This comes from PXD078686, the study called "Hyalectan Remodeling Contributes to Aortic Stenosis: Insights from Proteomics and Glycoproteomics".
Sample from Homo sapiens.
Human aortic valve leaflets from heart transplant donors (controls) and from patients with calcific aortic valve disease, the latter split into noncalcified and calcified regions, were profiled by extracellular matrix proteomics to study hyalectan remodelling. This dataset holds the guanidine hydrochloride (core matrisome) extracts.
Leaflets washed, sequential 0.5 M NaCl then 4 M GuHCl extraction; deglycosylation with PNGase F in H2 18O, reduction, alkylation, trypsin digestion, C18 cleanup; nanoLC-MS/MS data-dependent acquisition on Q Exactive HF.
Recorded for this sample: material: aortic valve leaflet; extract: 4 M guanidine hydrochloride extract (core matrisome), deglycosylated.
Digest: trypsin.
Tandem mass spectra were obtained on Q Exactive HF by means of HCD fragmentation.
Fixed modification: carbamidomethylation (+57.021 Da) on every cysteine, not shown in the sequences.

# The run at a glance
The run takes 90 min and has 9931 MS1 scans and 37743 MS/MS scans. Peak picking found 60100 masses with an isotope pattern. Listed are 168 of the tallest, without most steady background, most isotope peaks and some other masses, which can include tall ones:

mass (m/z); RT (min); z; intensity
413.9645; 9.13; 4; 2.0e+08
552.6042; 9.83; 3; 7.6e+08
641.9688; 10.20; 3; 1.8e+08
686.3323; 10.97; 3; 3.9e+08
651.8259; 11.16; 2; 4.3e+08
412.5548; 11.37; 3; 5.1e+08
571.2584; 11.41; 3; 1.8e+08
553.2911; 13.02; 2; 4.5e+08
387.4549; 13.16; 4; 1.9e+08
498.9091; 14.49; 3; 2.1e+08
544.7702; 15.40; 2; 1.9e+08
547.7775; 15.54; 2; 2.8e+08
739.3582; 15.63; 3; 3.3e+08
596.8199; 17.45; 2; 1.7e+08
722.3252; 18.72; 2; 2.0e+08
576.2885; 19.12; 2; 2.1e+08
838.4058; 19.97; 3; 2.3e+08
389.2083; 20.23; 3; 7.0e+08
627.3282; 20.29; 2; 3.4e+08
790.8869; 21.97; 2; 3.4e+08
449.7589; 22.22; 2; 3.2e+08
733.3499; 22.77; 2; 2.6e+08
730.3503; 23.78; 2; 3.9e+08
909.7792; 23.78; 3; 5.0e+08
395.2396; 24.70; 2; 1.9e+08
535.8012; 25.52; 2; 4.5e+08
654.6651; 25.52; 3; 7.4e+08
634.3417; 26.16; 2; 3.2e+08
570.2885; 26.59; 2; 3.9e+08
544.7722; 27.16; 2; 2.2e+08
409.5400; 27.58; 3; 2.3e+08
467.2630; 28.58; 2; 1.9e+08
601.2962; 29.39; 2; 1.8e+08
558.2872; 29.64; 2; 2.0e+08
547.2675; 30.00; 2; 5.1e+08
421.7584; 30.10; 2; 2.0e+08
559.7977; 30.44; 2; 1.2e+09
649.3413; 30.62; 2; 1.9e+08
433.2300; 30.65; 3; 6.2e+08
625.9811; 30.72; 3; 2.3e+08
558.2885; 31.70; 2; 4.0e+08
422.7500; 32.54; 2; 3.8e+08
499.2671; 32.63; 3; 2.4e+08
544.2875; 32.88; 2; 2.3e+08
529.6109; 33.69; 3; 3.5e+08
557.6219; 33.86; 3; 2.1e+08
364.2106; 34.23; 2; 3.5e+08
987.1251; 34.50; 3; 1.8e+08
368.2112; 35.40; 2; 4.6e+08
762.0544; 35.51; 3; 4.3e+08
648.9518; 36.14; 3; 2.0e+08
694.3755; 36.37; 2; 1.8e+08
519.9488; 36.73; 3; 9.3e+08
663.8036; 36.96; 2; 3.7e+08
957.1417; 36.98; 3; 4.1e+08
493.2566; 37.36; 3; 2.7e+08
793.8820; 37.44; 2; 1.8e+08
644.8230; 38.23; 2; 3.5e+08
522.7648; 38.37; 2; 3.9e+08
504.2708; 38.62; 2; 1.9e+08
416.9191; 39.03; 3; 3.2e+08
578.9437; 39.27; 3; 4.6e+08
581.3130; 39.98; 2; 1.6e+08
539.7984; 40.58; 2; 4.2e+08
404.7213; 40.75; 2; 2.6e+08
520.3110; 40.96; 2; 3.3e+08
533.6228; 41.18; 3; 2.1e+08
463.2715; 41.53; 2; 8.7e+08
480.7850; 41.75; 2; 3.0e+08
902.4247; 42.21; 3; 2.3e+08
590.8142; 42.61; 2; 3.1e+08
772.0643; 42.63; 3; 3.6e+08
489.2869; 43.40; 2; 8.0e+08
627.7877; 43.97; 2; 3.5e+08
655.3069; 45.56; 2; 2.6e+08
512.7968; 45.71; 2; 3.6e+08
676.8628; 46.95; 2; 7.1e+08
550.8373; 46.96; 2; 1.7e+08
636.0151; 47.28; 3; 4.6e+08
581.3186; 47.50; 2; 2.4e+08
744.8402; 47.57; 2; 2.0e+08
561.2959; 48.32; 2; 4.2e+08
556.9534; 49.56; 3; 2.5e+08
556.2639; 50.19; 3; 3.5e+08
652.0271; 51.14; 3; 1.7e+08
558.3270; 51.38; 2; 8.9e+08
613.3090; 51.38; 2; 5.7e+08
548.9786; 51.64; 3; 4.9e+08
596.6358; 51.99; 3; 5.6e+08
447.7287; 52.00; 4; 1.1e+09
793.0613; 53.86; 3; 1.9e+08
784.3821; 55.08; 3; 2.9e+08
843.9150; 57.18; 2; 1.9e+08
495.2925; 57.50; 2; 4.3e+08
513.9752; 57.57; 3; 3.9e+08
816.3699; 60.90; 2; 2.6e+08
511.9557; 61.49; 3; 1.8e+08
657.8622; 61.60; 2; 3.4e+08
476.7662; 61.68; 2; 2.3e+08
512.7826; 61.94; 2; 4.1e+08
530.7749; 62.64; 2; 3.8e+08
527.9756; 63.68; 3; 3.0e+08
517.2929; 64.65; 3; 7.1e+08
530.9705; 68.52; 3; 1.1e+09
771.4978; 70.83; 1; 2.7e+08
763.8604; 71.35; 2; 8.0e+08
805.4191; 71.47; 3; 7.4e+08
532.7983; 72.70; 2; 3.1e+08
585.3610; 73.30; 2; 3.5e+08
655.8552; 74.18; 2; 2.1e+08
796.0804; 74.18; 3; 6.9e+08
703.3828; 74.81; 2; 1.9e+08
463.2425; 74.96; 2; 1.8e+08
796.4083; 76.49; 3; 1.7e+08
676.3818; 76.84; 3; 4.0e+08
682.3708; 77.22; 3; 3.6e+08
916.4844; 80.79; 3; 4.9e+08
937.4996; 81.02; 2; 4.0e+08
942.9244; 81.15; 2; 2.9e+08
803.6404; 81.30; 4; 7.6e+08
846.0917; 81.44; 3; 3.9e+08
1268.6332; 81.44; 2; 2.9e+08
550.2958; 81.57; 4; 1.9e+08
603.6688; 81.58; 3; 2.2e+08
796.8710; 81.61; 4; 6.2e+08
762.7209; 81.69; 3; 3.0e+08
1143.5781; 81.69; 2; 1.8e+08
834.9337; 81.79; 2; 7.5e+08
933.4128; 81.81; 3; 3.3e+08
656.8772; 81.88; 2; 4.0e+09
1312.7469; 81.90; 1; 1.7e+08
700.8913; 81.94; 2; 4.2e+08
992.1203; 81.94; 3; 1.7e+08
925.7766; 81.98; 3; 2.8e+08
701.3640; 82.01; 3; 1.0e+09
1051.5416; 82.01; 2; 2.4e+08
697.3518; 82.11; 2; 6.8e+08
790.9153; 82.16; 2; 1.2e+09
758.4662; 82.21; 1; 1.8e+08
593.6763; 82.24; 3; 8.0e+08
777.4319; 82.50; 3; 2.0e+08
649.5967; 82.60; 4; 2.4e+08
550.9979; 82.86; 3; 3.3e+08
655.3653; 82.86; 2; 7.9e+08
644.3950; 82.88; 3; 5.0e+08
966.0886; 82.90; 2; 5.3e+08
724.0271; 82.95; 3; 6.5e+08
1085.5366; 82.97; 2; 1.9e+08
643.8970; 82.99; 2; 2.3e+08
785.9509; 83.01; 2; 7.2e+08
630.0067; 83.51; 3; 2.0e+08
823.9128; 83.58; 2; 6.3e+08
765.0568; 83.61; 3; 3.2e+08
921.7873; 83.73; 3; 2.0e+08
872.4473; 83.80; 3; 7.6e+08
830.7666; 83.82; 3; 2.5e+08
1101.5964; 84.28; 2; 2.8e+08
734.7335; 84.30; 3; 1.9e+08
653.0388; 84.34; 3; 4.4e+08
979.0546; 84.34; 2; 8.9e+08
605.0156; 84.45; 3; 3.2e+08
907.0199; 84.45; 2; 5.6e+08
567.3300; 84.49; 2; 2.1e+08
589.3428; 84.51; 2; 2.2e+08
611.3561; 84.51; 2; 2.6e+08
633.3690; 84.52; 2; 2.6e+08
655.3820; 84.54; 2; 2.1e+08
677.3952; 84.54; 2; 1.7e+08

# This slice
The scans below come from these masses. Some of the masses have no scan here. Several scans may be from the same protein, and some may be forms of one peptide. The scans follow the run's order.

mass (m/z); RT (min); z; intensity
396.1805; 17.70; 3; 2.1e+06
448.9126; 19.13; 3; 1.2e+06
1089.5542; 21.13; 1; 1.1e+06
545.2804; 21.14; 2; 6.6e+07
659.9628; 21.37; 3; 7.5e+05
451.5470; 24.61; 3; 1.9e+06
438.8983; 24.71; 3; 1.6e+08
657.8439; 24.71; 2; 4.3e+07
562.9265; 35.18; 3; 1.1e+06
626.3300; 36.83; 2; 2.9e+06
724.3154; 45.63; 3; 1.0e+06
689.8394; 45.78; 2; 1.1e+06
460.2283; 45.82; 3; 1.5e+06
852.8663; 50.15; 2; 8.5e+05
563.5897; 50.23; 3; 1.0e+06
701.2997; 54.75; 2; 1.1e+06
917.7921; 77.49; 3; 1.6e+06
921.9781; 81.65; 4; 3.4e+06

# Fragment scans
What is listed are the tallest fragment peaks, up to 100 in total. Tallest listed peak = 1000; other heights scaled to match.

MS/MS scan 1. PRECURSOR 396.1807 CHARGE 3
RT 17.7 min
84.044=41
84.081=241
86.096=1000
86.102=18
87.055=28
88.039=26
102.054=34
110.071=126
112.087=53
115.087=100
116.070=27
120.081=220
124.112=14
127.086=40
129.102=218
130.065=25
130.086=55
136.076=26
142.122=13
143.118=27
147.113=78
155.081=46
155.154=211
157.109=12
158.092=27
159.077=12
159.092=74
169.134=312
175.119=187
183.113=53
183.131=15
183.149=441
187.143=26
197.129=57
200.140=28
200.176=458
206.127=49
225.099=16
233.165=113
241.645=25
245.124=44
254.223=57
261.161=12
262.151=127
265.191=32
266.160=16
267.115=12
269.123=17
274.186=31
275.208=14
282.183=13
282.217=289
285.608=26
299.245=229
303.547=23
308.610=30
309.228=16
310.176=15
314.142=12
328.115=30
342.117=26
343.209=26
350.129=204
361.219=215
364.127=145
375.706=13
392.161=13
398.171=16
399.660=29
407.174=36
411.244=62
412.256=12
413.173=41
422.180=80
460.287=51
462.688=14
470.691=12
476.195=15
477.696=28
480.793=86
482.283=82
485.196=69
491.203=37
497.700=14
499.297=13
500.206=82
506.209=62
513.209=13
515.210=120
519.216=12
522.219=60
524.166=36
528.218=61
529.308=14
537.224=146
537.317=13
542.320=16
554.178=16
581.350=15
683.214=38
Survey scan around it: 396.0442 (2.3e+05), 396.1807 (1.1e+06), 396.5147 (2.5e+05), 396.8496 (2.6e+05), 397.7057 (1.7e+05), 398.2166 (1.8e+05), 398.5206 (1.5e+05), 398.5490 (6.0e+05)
Possible identities:
#1 ITESEEVVSR + a calcium ion in place of two protons (+37.947 Da) (site open) [very likely]
Identified fragments:
84.044 → E-H2O immonium
86.096 → L/I immonium
102.054 → E immonium
112.087 → R-NH3 immonium
157.109 → y1-H2O
158.092 → y1-NH3
175.119 → y1
187.143 → a2
197.129 → b2-H2O
245.124 → y2-NH3
262.151 → y2
314.142 → y5++
343.209 → y3-H2O
361.219 → y3
413.173 → y7-H2O++
422.180 → y7++
460.287 → y4
477.696 → y8-H2O++
528.218 → y9-H2O++
537.224 → y9++

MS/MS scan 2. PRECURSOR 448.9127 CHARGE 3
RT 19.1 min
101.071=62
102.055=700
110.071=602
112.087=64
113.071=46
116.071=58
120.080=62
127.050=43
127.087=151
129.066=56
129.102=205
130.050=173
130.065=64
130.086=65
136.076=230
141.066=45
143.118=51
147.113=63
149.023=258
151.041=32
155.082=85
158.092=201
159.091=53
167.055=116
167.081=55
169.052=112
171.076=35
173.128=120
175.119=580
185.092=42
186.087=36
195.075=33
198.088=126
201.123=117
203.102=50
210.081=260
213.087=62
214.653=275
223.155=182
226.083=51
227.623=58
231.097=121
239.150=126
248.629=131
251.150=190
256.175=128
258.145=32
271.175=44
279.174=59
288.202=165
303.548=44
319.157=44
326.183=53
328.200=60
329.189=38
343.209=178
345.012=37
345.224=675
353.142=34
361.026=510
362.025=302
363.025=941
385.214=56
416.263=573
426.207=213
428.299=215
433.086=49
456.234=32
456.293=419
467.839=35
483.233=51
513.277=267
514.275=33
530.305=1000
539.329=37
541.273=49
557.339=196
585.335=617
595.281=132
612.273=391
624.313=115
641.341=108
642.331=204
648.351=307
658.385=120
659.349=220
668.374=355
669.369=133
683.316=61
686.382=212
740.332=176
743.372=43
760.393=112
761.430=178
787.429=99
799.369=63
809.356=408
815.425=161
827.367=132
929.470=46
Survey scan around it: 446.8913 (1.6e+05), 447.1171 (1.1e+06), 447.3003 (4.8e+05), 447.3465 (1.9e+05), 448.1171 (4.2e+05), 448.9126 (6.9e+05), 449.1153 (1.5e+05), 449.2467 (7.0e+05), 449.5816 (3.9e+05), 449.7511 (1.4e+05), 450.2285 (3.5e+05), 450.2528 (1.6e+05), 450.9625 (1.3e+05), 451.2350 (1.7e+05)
Possible identities:
#1 VRSLETENAGLR [near certain]
Identified fragments:
102.055 → E immonium
112.087 → R-NH3 immonium
120.080 → b2-NH3++
158.092 → y1-NH3
175.119 → y1
239.150 → b2-NH3
256.175 → b2
271.175 → y2-NH3
288.202 → y2
326.183 → b3-NH3
328.200 → y3-NH3
343.209 → b3
345.224 → y3
416.263 → y4
428.299 → a4
456.234 → b8-H2O++
456.293 → b4
513.277 → y5-NH3
530.305 → y5
557.339 → a5
585.335 → b5
641.341 → y6-H2O
658.385 → a6
659.349 → y6
668.374 → b6-H2O
686.382 → b6
743.372 → y7-NH3
760.393 → y7
787.429 → a7
815.425 → b7
929.470 → b8

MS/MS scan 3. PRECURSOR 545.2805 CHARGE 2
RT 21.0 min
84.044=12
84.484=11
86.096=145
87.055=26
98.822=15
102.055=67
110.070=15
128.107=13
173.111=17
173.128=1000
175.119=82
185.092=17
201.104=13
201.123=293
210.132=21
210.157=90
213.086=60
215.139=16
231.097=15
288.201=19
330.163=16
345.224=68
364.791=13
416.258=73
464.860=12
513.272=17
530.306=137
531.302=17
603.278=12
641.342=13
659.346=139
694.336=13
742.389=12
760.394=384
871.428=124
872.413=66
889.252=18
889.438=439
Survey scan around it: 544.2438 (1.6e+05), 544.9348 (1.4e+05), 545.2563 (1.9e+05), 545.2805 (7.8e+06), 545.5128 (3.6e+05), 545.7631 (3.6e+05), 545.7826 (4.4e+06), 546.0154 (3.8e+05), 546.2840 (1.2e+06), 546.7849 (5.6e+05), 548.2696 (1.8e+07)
Compared with scan 2, the neutral mass is about 255.17 Da lighter. Recurring here: scan 2's y1, y2, y3, y4, y5, y6 and y7. Shifted by that mass: that scan's b4 to 201.123 (b2 here), b5 to 330.163 (b3 here).
Possible identities:
#1 SLETENAGLR [near certain]
Identified fragments:
84.044 → E-H2O immonium
86.096 → L/I immonium
87.055 → N immonium
102.055 → E immonium
173.128 → a2
175.119 → y1
201.123 → b2
213.086 → internal ET-H2O
231.097 → internal ET
288.201 → y2
330.163 → b3
345.224 → y3
416.258 → y4
513.272 → y5-NH3
530.306 → y5
641.342 → y6-H2O
659.346 → y6
742.389 → y7-H2O
760.394 → y7
871.428 → y8-H2O
872.413 → y8-NH3
889.438 → y8

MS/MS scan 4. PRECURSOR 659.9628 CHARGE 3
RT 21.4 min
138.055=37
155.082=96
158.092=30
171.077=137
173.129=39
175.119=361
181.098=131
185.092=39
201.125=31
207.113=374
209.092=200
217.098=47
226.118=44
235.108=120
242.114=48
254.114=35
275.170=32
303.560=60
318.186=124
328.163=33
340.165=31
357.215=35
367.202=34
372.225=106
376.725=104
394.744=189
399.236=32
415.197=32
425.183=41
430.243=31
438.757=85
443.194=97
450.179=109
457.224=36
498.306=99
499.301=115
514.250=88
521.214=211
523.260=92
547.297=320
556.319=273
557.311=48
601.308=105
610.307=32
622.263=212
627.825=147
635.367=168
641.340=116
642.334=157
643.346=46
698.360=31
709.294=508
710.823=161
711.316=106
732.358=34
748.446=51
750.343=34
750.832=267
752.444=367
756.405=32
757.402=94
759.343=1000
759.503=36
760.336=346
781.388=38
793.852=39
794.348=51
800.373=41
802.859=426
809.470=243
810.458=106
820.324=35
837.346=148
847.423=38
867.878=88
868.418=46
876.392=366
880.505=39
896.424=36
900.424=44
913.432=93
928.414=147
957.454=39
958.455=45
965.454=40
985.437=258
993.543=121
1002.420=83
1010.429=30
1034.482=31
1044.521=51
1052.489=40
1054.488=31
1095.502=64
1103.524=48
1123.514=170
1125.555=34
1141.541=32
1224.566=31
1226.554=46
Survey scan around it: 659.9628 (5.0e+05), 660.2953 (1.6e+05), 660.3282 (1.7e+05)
Possible identities:
#1 EPFSPPRGDSAQSTACDR [near certain]
Identified fragments:
158.092 → y1-NH3
175.119 → y1
185.092 → internal SP
207.113 → internal FS-CO
209.092 → b2-H2O
217.098 → internal FS-H2O
235.108 → internal FS
443.194 → b4-H2O
450.179 → y3
521.214 → y4
523.260 → internal PPRGD
622.263 → y5
709.294 → y6
710.823 → y13++
750.343 → y14-H2O++
750.832 → y14-NH3++
759.343 → y14++
793.852 → y15-H2O++
794.348 → y15-NH3++
802.859 → y15++
820.324 → y7-NH3
837.346 → y7
867.878 → y16-NH3++
876.392 → y16++
965.454 → b9-H2O
1052.489 → b10-H2O
1123.514 → b11-H2O
1141.541 → b11

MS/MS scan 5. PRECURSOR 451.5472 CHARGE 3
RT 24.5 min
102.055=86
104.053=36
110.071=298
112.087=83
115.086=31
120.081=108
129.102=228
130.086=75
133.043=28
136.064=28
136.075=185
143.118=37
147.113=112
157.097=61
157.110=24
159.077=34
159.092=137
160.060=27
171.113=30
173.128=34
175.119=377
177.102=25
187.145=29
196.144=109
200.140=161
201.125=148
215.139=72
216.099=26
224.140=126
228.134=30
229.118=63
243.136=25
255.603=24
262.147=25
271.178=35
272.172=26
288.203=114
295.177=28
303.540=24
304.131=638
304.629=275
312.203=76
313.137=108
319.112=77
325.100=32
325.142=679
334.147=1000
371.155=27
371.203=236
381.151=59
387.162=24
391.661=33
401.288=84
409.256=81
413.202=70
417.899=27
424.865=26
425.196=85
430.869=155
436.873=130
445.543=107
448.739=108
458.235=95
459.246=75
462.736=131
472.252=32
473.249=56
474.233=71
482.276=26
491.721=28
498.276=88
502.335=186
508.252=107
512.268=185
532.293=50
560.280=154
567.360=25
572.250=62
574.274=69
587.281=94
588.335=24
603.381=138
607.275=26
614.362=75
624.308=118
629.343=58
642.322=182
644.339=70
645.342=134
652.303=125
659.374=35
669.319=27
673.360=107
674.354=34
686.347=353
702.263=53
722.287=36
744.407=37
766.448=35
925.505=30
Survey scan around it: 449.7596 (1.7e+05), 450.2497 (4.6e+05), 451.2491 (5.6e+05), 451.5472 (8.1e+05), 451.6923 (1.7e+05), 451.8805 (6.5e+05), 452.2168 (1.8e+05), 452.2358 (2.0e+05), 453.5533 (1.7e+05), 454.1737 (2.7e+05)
Possible identities:
#1 RVDTVDPPYPR plus a calcium ion in place of two protons (+37.947 Da), site not determined [toss-up]
Identified fragments:
112.087 → R-NH3 immonium
120.081 → b2-NH3++
136.075 → Y immonium
157.110 → y1-H2O
175.119 → y1
177.102 → b3-H2O++
272.172 → y2
371.203 → b3
391.661 → y6++
445.543 → parent-H2O+++
472.252 → b4
491.721 → y8++
532.293 → y4
629.343 → y5

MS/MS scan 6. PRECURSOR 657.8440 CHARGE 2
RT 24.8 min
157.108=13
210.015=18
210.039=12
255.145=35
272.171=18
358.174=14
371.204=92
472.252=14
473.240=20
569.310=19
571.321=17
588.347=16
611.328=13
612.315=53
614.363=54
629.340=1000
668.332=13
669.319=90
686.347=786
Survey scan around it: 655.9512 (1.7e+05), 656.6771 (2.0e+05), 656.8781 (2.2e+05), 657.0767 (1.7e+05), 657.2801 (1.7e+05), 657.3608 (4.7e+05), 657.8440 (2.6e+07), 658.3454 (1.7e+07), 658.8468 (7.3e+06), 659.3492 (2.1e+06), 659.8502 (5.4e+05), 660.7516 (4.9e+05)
Possible identities:
#1 RVDTVDPPYPR [near certain]
Identified fragments:
157.108 → y1-H2O
255.145 → y2-NH3
272.171 → y2
358.174 → internal PPY
371.204 → b3
472.252 → b4
571.321 → b5
612.315 → y5-NH3
629.340 → y5
668.332 → b6-H2O
669.319 → b6-NH3
686.347 → b6

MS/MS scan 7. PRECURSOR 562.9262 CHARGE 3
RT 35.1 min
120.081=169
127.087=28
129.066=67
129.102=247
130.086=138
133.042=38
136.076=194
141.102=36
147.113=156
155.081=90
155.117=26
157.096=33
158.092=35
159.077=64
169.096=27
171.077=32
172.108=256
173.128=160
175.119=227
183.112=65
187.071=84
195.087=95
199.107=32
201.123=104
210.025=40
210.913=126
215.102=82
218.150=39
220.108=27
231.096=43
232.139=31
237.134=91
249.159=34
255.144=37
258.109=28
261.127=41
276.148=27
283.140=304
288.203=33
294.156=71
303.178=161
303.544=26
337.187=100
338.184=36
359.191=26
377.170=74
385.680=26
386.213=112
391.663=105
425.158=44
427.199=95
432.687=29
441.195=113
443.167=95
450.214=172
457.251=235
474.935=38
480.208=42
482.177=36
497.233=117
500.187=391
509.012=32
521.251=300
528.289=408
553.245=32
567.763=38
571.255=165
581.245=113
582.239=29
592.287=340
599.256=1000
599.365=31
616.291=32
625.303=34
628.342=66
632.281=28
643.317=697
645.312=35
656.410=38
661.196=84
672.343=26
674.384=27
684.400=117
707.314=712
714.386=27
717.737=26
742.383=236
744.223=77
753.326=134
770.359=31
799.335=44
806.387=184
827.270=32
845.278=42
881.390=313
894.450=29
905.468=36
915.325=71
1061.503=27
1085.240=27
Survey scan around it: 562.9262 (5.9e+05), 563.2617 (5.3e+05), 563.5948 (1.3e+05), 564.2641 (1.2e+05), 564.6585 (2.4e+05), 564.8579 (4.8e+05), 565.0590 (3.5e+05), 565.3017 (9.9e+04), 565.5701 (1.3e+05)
Possible identities:
#1 DW[+3.9949]HGVPGQVDAAM[+15.9949]AGR [very likely]
Identified fragments:
127.087 → internal PG-CO
129.066 → internal AG
129.102 → internal GV-CO
155.081 → internal PG
157.096 → internal GV
158.092 → y1-NH3
159.077 → internal DA-CO
175.119 → y1
187.071 → internal DA
195.087 → internal HG
215.102 → internal VD
232.139 → y2
258.109 → internal DAA
261.127 → y5++
283.140 → internal PGQ
294.156 → internal HGV
303.178 → y3
377.170 → b7++
386.213 → y4-CH4SO
425.158 → b3-H2O
432.687 → b8-NH3++
441.195 → b8++
443.167 → b3
450.214 → y4
457.251 → y5-CH4SO
482.177 → b4-H2O
497.233 → internal PGQVD
500.187 → b4
521.251 → y5
528.289 → y6-CH4SO
581.245 → b5-H2O
592.287 → y6
599.256 → b5
643.317 → y7-CH4SO
707.314 → y7
742.383 → y8-CH4SO
753.326 → b7
806.387 → y8
881.390 → b8

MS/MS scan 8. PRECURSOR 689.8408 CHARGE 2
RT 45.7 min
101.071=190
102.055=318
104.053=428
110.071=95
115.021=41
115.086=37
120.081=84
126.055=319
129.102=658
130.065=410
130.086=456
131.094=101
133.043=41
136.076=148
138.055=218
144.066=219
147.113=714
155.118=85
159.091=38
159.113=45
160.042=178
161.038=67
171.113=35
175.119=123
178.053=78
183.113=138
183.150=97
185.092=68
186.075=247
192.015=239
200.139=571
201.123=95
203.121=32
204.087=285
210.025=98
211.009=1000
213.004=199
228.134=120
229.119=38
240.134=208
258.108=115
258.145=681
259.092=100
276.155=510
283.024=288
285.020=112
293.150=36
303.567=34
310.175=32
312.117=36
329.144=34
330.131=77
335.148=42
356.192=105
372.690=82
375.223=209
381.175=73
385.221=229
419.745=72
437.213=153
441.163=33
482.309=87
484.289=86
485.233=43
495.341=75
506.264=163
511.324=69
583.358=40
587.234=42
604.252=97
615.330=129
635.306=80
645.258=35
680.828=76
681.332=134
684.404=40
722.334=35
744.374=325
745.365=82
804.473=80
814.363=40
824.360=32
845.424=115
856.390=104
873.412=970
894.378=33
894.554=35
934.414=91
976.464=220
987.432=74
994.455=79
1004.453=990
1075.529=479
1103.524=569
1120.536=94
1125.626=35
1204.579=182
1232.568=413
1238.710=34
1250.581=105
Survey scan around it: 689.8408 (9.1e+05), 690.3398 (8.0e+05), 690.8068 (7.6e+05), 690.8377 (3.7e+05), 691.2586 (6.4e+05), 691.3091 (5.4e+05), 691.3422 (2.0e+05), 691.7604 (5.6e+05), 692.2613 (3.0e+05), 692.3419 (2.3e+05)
Possible identities:
#1 RLDVMEEMVEK [near certain]
Identified fragments:
102.055 → E immonium
104.053 → M immonium
129.102 → y1-H2O
130.086 → y1-NH3
147.113 → y1
201.123 → internal LD-CO
229.119 → internal LD
258.145 → y2-H2O
259.092 → internal EE
276.155 → y2
372.690 → b6++
375.223 → y3
385.221 → b3
437.213 → b7++
484.289 → b4
506.264 → y4
615.330 → b5
635.306 → y5
680.828 → parent-H2O++
681.332 → parent-NH3++
744.374 → b6
845.424 → a7
856.390 → b7-NH3
873.412 → b7
976.464 → y8-H2O
987.432 → b8-NH3
994.455 → y8
1004.453 → b8
1075.529 → a9
1103.524 → b9
1204.579 → y10-H2O
1232.568 → b10

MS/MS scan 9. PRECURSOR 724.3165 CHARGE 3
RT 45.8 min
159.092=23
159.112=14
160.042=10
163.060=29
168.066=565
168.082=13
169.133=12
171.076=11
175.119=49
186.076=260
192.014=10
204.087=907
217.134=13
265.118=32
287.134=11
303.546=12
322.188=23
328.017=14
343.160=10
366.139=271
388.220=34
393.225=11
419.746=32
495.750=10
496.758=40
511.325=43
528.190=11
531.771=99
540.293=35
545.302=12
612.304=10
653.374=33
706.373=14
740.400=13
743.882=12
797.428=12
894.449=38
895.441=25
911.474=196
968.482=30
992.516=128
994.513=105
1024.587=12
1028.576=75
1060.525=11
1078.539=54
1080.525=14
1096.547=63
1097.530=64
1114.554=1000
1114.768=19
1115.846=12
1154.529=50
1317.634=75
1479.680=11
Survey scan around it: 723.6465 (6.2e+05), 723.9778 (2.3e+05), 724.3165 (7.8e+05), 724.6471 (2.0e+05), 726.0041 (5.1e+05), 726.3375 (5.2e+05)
Possible identities:
#1 N[+1257.4494]GSLFAFR selected as M+2 [very likely]
Identified fragments:
168.066 → HexNAc-2H2O
175.119 → y1
186.076 → HexNAc-H2O
204.087 → HexNAc
322.188 → y2
366.139 → HexHexNAc
393.225 → y3
528.190 → Hex2HexNAc
540.293 → y4
653.374 → y5
740.400 → y6
797.428 → y7
911.474 → Y0
1114.554 → Y1
1317.634 → Y2
1479.680 → Y3

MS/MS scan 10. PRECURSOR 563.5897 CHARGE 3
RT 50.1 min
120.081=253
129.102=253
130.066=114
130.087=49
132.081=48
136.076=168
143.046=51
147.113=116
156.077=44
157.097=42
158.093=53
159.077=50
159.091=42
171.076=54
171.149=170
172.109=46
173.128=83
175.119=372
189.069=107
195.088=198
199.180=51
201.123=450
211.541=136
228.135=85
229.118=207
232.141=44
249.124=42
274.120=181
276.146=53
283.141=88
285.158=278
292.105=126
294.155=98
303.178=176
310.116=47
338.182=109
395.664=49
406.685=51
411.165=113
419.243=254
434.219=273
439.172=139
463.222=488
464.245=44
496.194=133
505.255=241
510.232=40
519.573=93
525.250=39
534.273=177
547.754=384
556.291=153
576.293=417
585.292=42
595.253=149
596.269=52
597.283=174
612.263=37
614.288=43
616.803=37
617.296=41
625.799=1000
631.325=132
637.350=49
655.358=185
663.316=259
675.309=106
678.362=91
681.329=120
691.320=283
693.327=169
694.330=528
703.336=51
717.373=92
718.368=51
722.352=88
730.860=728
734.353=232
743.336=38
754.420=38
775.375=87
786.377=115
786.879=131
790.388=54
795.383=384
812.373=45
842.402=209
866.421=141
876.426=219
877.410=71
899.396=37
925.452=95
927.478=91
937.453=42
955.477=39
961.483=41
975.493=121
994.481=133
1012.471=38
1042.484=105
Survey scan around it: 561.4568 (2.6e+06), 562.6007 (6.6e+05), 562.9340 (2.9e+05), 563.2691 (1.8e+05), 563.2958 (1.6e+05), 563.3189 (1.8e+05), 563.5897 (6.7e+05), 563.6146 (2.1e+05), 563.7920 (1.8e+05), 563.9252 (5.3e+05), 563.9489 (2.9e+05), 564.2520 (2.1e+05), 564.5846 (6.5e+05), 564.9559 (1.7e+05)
Against scan 7, the neutral mass is about 1.99 Da heavier. Recurring here: that scan's y1, y2 and y3.
Possible identities:
#1 DWHGVPGQVDAAMAGR with a sodium ion in place of a proton (+21.982 Da) (unlocalised) [very likely]
Identified fragments:
158.093 → y1-NH3
159.091 → W immonium
175.119 → y1
232.141 → y2
274.120 → a2
283.141 → internal PGQ
285.158 → internal GQV
294.155 → internal HGV
303.178 → y3
406.685 → y8++
434.219 → y4
439.172 → b3
463.222 → y14+++
496.194 → b4
505.255 → y5
525.250 → y15+++
547.754 → y11++
576.293 → y6
625.799 → y13++
694.330 → y14++
812.373 → y8

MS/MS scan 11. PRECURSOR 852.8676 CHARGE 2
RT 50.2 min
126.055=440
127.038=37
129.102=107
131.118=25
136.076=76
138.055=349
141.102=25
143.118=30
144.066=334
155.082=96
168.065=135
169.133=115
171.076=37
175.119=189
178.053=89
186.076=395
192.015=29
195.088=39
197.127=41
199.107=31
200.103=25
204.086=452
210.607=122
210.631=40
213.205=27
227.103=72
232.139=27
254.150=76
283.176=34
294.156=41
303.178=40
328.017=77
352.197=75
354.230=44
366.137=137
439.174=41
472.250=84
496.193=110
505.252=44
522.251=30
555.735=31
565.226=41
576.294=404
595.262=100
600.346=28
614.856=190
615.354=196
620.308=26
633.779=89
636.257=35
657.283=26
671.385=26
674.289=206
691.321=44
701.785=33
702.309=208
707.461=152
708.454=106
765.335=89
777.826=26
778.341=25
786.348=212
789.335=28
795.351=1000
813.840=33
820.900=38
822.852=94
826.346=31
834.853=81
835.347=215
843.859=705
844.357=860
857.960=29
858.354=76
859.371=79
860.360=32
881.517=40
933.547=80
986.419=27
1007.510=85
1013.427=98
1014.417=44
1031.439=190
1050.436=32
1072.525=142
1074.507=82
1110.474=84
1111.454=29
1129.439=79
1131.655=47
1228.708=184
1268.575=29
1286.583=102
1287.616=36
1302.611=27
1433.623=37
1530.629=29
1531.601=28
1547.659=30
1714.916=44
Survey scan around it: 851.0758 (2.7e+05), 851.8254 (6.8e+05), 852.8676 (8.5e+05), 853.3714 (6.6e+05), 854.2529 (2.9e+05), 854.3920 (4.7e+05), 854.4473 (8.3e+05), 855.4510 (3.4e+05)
Possible identities: no confident match

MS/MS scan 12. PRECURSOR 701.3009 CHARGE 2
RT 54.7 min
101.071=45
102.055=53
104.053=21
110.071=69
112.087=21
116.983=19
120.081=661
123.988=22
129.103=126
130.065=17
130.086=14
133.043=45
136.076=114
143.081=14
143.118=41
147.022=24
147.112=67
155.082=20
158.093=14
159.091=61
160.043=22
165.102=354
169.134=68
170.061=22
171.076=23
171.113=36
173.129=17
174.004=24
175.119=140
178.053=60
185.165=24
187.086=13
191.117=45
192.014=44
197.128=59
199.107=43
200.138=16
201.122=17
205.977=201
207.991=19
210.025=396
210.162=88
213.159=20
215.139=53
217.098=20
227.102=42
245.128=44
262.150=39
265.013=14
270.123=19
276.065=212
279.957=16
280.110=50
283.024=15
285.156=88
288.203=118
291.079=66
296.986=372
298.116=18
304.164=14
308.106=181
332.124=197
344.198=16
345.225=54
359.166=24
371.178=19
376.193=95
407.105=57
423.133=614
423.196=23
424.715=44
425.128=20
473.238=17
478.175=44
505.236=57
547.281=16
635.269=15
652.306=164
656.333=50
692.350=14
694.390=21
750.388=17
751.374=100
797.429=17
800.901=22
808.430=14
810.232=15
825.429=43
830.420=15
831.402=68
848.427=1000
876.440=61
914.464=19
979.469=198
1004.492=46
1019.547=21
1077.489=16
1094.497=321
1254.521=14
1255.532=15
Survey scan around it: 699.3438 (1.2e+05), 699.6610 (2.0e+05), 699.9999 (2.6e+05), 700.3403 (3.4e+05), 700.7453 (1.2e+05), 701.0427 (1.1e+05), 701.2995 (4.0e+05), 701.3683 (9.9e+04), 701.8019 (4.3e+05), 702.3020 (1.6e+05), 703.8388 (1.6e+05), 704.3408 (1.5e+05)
Possible identities:
#1 FCDMPVFENSR [near certain]
Identified fragments:
102.055 → E immonium
104.053 → M immonium
112.087 → R-NH3 immonium
120.081 → F immonium
133.043 → C(cam) immonium
158.093 → y1-NH3
169.134 → internal PV-CO
175.119 → y1
197.128 → internal PV
262.150 → y2
276.065 → internal CD
280.110 → a2
308.106 → b2
344.198 → internal PVF
359.166 → y3-NH3
376.193 → y3
407.105 → internal CDM
423.133 → b3
424.715 → y7++
473.238 → internal PVFE
505.236 → y4
652.306 → y5
751.374 → y6
830.420 → y7-H2O
831.402 → y7-NH3
848.427 → y7
979.469 → y8
1094.497 → y9
1254.521 → y10
1255.532 → y10 isotope

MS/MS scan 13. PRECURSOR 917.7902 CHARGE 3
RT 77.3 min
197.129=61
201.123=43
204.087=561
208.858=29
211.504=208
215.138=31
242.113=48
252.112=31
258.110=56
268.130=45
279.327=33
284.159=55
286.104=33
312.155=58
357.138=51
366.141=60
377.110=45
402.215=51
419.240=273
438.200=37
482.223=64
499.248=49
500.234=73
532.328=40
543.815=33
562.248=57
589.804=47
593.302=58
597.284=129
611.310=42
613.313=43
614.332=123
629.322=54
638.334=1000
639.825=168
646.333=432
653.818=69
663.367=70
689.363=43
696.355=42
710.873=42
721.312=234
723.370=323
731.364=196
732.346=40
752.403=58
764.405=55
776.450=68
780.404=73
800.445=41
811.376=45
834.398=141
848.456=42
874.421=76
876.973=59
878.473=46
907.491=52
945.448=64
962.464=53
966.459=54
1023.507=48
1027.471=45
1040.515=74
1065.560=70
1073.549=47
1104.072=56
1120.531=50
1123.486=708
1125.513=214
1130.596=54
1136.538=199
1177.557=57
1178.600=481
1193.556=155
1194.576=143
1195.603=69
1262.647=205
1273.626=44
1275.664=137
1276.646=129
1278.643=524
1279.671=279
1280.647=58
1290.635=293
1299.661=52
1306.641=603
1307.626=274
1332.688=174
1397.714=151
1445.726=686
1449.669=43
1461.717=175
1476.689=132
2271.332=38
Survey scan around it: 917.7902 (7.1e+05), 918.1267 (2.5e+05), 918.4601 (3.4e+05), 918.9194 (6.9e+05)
Possible identities:
#1 GP[+15.9949]P[+15.9949]GRP[+15.9949]GLP[+15.9949]GADGLP[+15.9949]GPP[+15.9949]GTMLMLPFR [toss-up]
Identified fragments:
242.113 → internal P[+15.9949]GA
268.130 → internal P[+15.9949]GP
284.159 → internal P[+15.9949]GL
357.138 → internal P[+15.9949]GAD
402.215 → y3-NH3
419.240 → y3
438.200 → internal P[+15.9949]GPP[+15.9949]G
532.328 → y4
589.804 → y10++
597.284 → b13++
629.322 → y11-H2O++
638.334 → y11++
646.333 → y5-NH3
653.818 → b14++
663.367 → y5
723.370 → y13++
752.403 → a8
776.450 → y6
780.404 → b8
907.491 → y7
1065.560 → y9
1136.538 → b12
1178.600 → y10
1193.556 → b13
1275.664 → y11
1278.643 → a14
1306.641 → b14
1332.688 → y12
1445.726 → y13
1476.689 → b16

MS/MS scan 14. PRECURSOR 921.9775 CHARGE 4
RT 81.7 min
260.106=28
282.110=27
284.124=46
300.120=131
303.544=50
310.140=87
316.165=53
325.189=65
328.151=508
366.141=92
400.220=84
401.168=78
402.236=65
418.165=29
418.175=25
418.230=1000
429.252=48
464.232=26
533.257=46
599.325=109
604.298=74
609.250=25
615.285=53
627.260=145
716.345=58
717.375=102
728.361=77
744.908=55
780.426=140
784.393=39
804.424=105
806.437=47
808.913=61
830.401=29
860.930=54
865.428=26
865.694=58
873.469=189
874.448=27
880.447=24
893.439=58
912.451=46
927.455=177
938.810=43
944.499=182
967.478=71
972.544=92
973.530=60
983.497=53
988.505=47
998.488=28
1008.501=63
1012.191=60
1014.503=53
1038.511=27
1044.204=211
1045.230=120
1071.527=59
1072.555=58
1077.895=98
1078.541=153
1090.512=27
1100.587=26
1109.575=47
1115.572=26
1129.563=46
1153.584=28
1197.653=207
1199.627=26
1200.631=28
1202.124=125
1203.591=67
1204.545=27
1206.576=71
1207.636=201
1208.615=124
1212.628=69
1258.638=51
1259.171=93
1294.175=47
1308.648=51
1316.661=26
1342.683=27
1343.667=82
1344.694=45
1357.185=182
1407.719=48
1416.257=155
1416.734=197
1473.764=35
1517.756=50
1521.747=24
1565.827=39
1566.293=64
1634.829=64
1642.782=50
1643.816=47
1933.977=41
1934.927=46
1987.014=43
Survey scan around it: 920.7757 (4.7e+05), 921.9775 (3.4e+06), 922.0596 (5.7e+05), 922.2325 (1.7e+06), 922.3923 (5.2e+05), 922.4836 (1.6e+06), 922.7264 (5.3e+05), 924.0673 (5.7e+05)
Possible identities:
#1 LLPETPSDPFAIWQ[+0.9840]ITDRDYKPQVGVIADPSSK [likely]
#2 LLPETPSDPFAIWQITDRDYKPQVGVIADPSSK selected as M+1 [long shot]
The 1 Da shift has two readings: isotope or deamidation.
Identified fragments (best match):
282.110 → internal PSD-H2O
284.124 → internal ADP
300.120 → internal PSD
310.140 → internal PET-H2O
316.165 → internal PFA
325.189 → internal PQV
328.151 → internal PET
400.220 → y4-H2O
401.168 → internal TPSD
418.230 → y4
429.252 → internal PFAI
533.257 → y5
599.325 → y12++
604.298 → y6
627.260 → internal PETPSD
717.375 → y7
744.908 → y14++
873.469 → y9
972.544 → y10
988.505 → y18++
1012.191 → y27+++
1090.512 → b19-NH3++
1100.587 → y11
1109.575 → y20++
1153.584 → y31+++
1197.653 → y12
1259.171 → y22++
1357.185 → b23++
1407.719 → y25-H2O++
1416.734 → y25++
1517.756 → y27++
1566.293 → y28++

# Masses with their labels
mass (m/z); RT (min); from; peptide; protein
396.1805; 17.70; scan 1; ITESEEVVSR + a calcium ion in place of two protons (+37.947 Da) (site open); LMNA
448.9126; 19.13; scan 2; VRSLETENAGLR; LMNA
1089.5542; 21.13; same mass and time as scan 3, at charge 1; SLETENAGLR; LMNA
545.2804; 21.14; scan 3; SLETENAGLR; LMNA
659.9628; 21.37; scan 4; EPFSPPRGDSAQSTACDR; PLAC9
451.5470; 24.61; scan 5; RVDTVDPPYPR, carrying a calcium ion in place of two protons (+37.947 Da) at an undetermined site (only a guess); VTN, if the peptide is right
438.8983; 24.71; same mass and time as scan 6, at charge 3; RVDTVDPPYPR; VTN
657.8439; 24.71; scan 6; RVDTVDPPYPR; VTN
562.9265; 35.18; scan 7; DW[+3.9949]HGVPGQVDAAM[+15.9949]AGR; VTN
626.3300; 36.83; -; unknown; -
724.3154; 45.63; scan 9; N[+1257.4494]GSLFAFR selected as M+2; VTN
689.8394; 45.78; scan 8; RLDVMEEMVEK; PLAC9
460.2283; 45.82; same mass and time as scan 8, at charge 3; RLDVMEEMVEK; PLAC9
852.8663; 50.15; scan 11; unknown; -
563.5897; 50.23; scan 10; DWHGVPGQVDAAMAGR + a sodium ion in place of a proton (+21.982 Da) (site open); VTN
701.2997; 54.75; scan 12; FCDMPVFENSR; CFHR4
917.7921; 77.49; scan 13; GP[+15.9949]P[+15.9949]GRP[+15.9949]GLP[+15.9949]GADGLP[+15.9949]GPP[+15.9949]GTMLMLPFR (uncertain); COL5A1 (or a close relative), if the peptide is right
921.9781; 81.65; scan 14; LLPETPSDPFAIWQ[+0.9840]ITDRDYKPQVGVIADPSSK (uncertain); COL12A1, if the peptide is right

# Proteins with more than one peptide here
- Scans 1, 2 and 3: 3 peptides of Prelamin-A/C (LMNA, P02545). These scans cover residues 49-60 and 63-72 of its 664 residues.
- Scans 4 and 8: 2 peptides of Placenta-specific protein 9 (PLAC9, Q5JTB6). These scans cover residues 24-41 and 48-58 of its 97 residues.
- Scans 6, 7, 9 and 10: 3 peptides of Vitronectin (VTN, P04004). These scans cover residues 169-176, 338-353 and 453-463 of its 478 residues. Scan 5 may belong here too.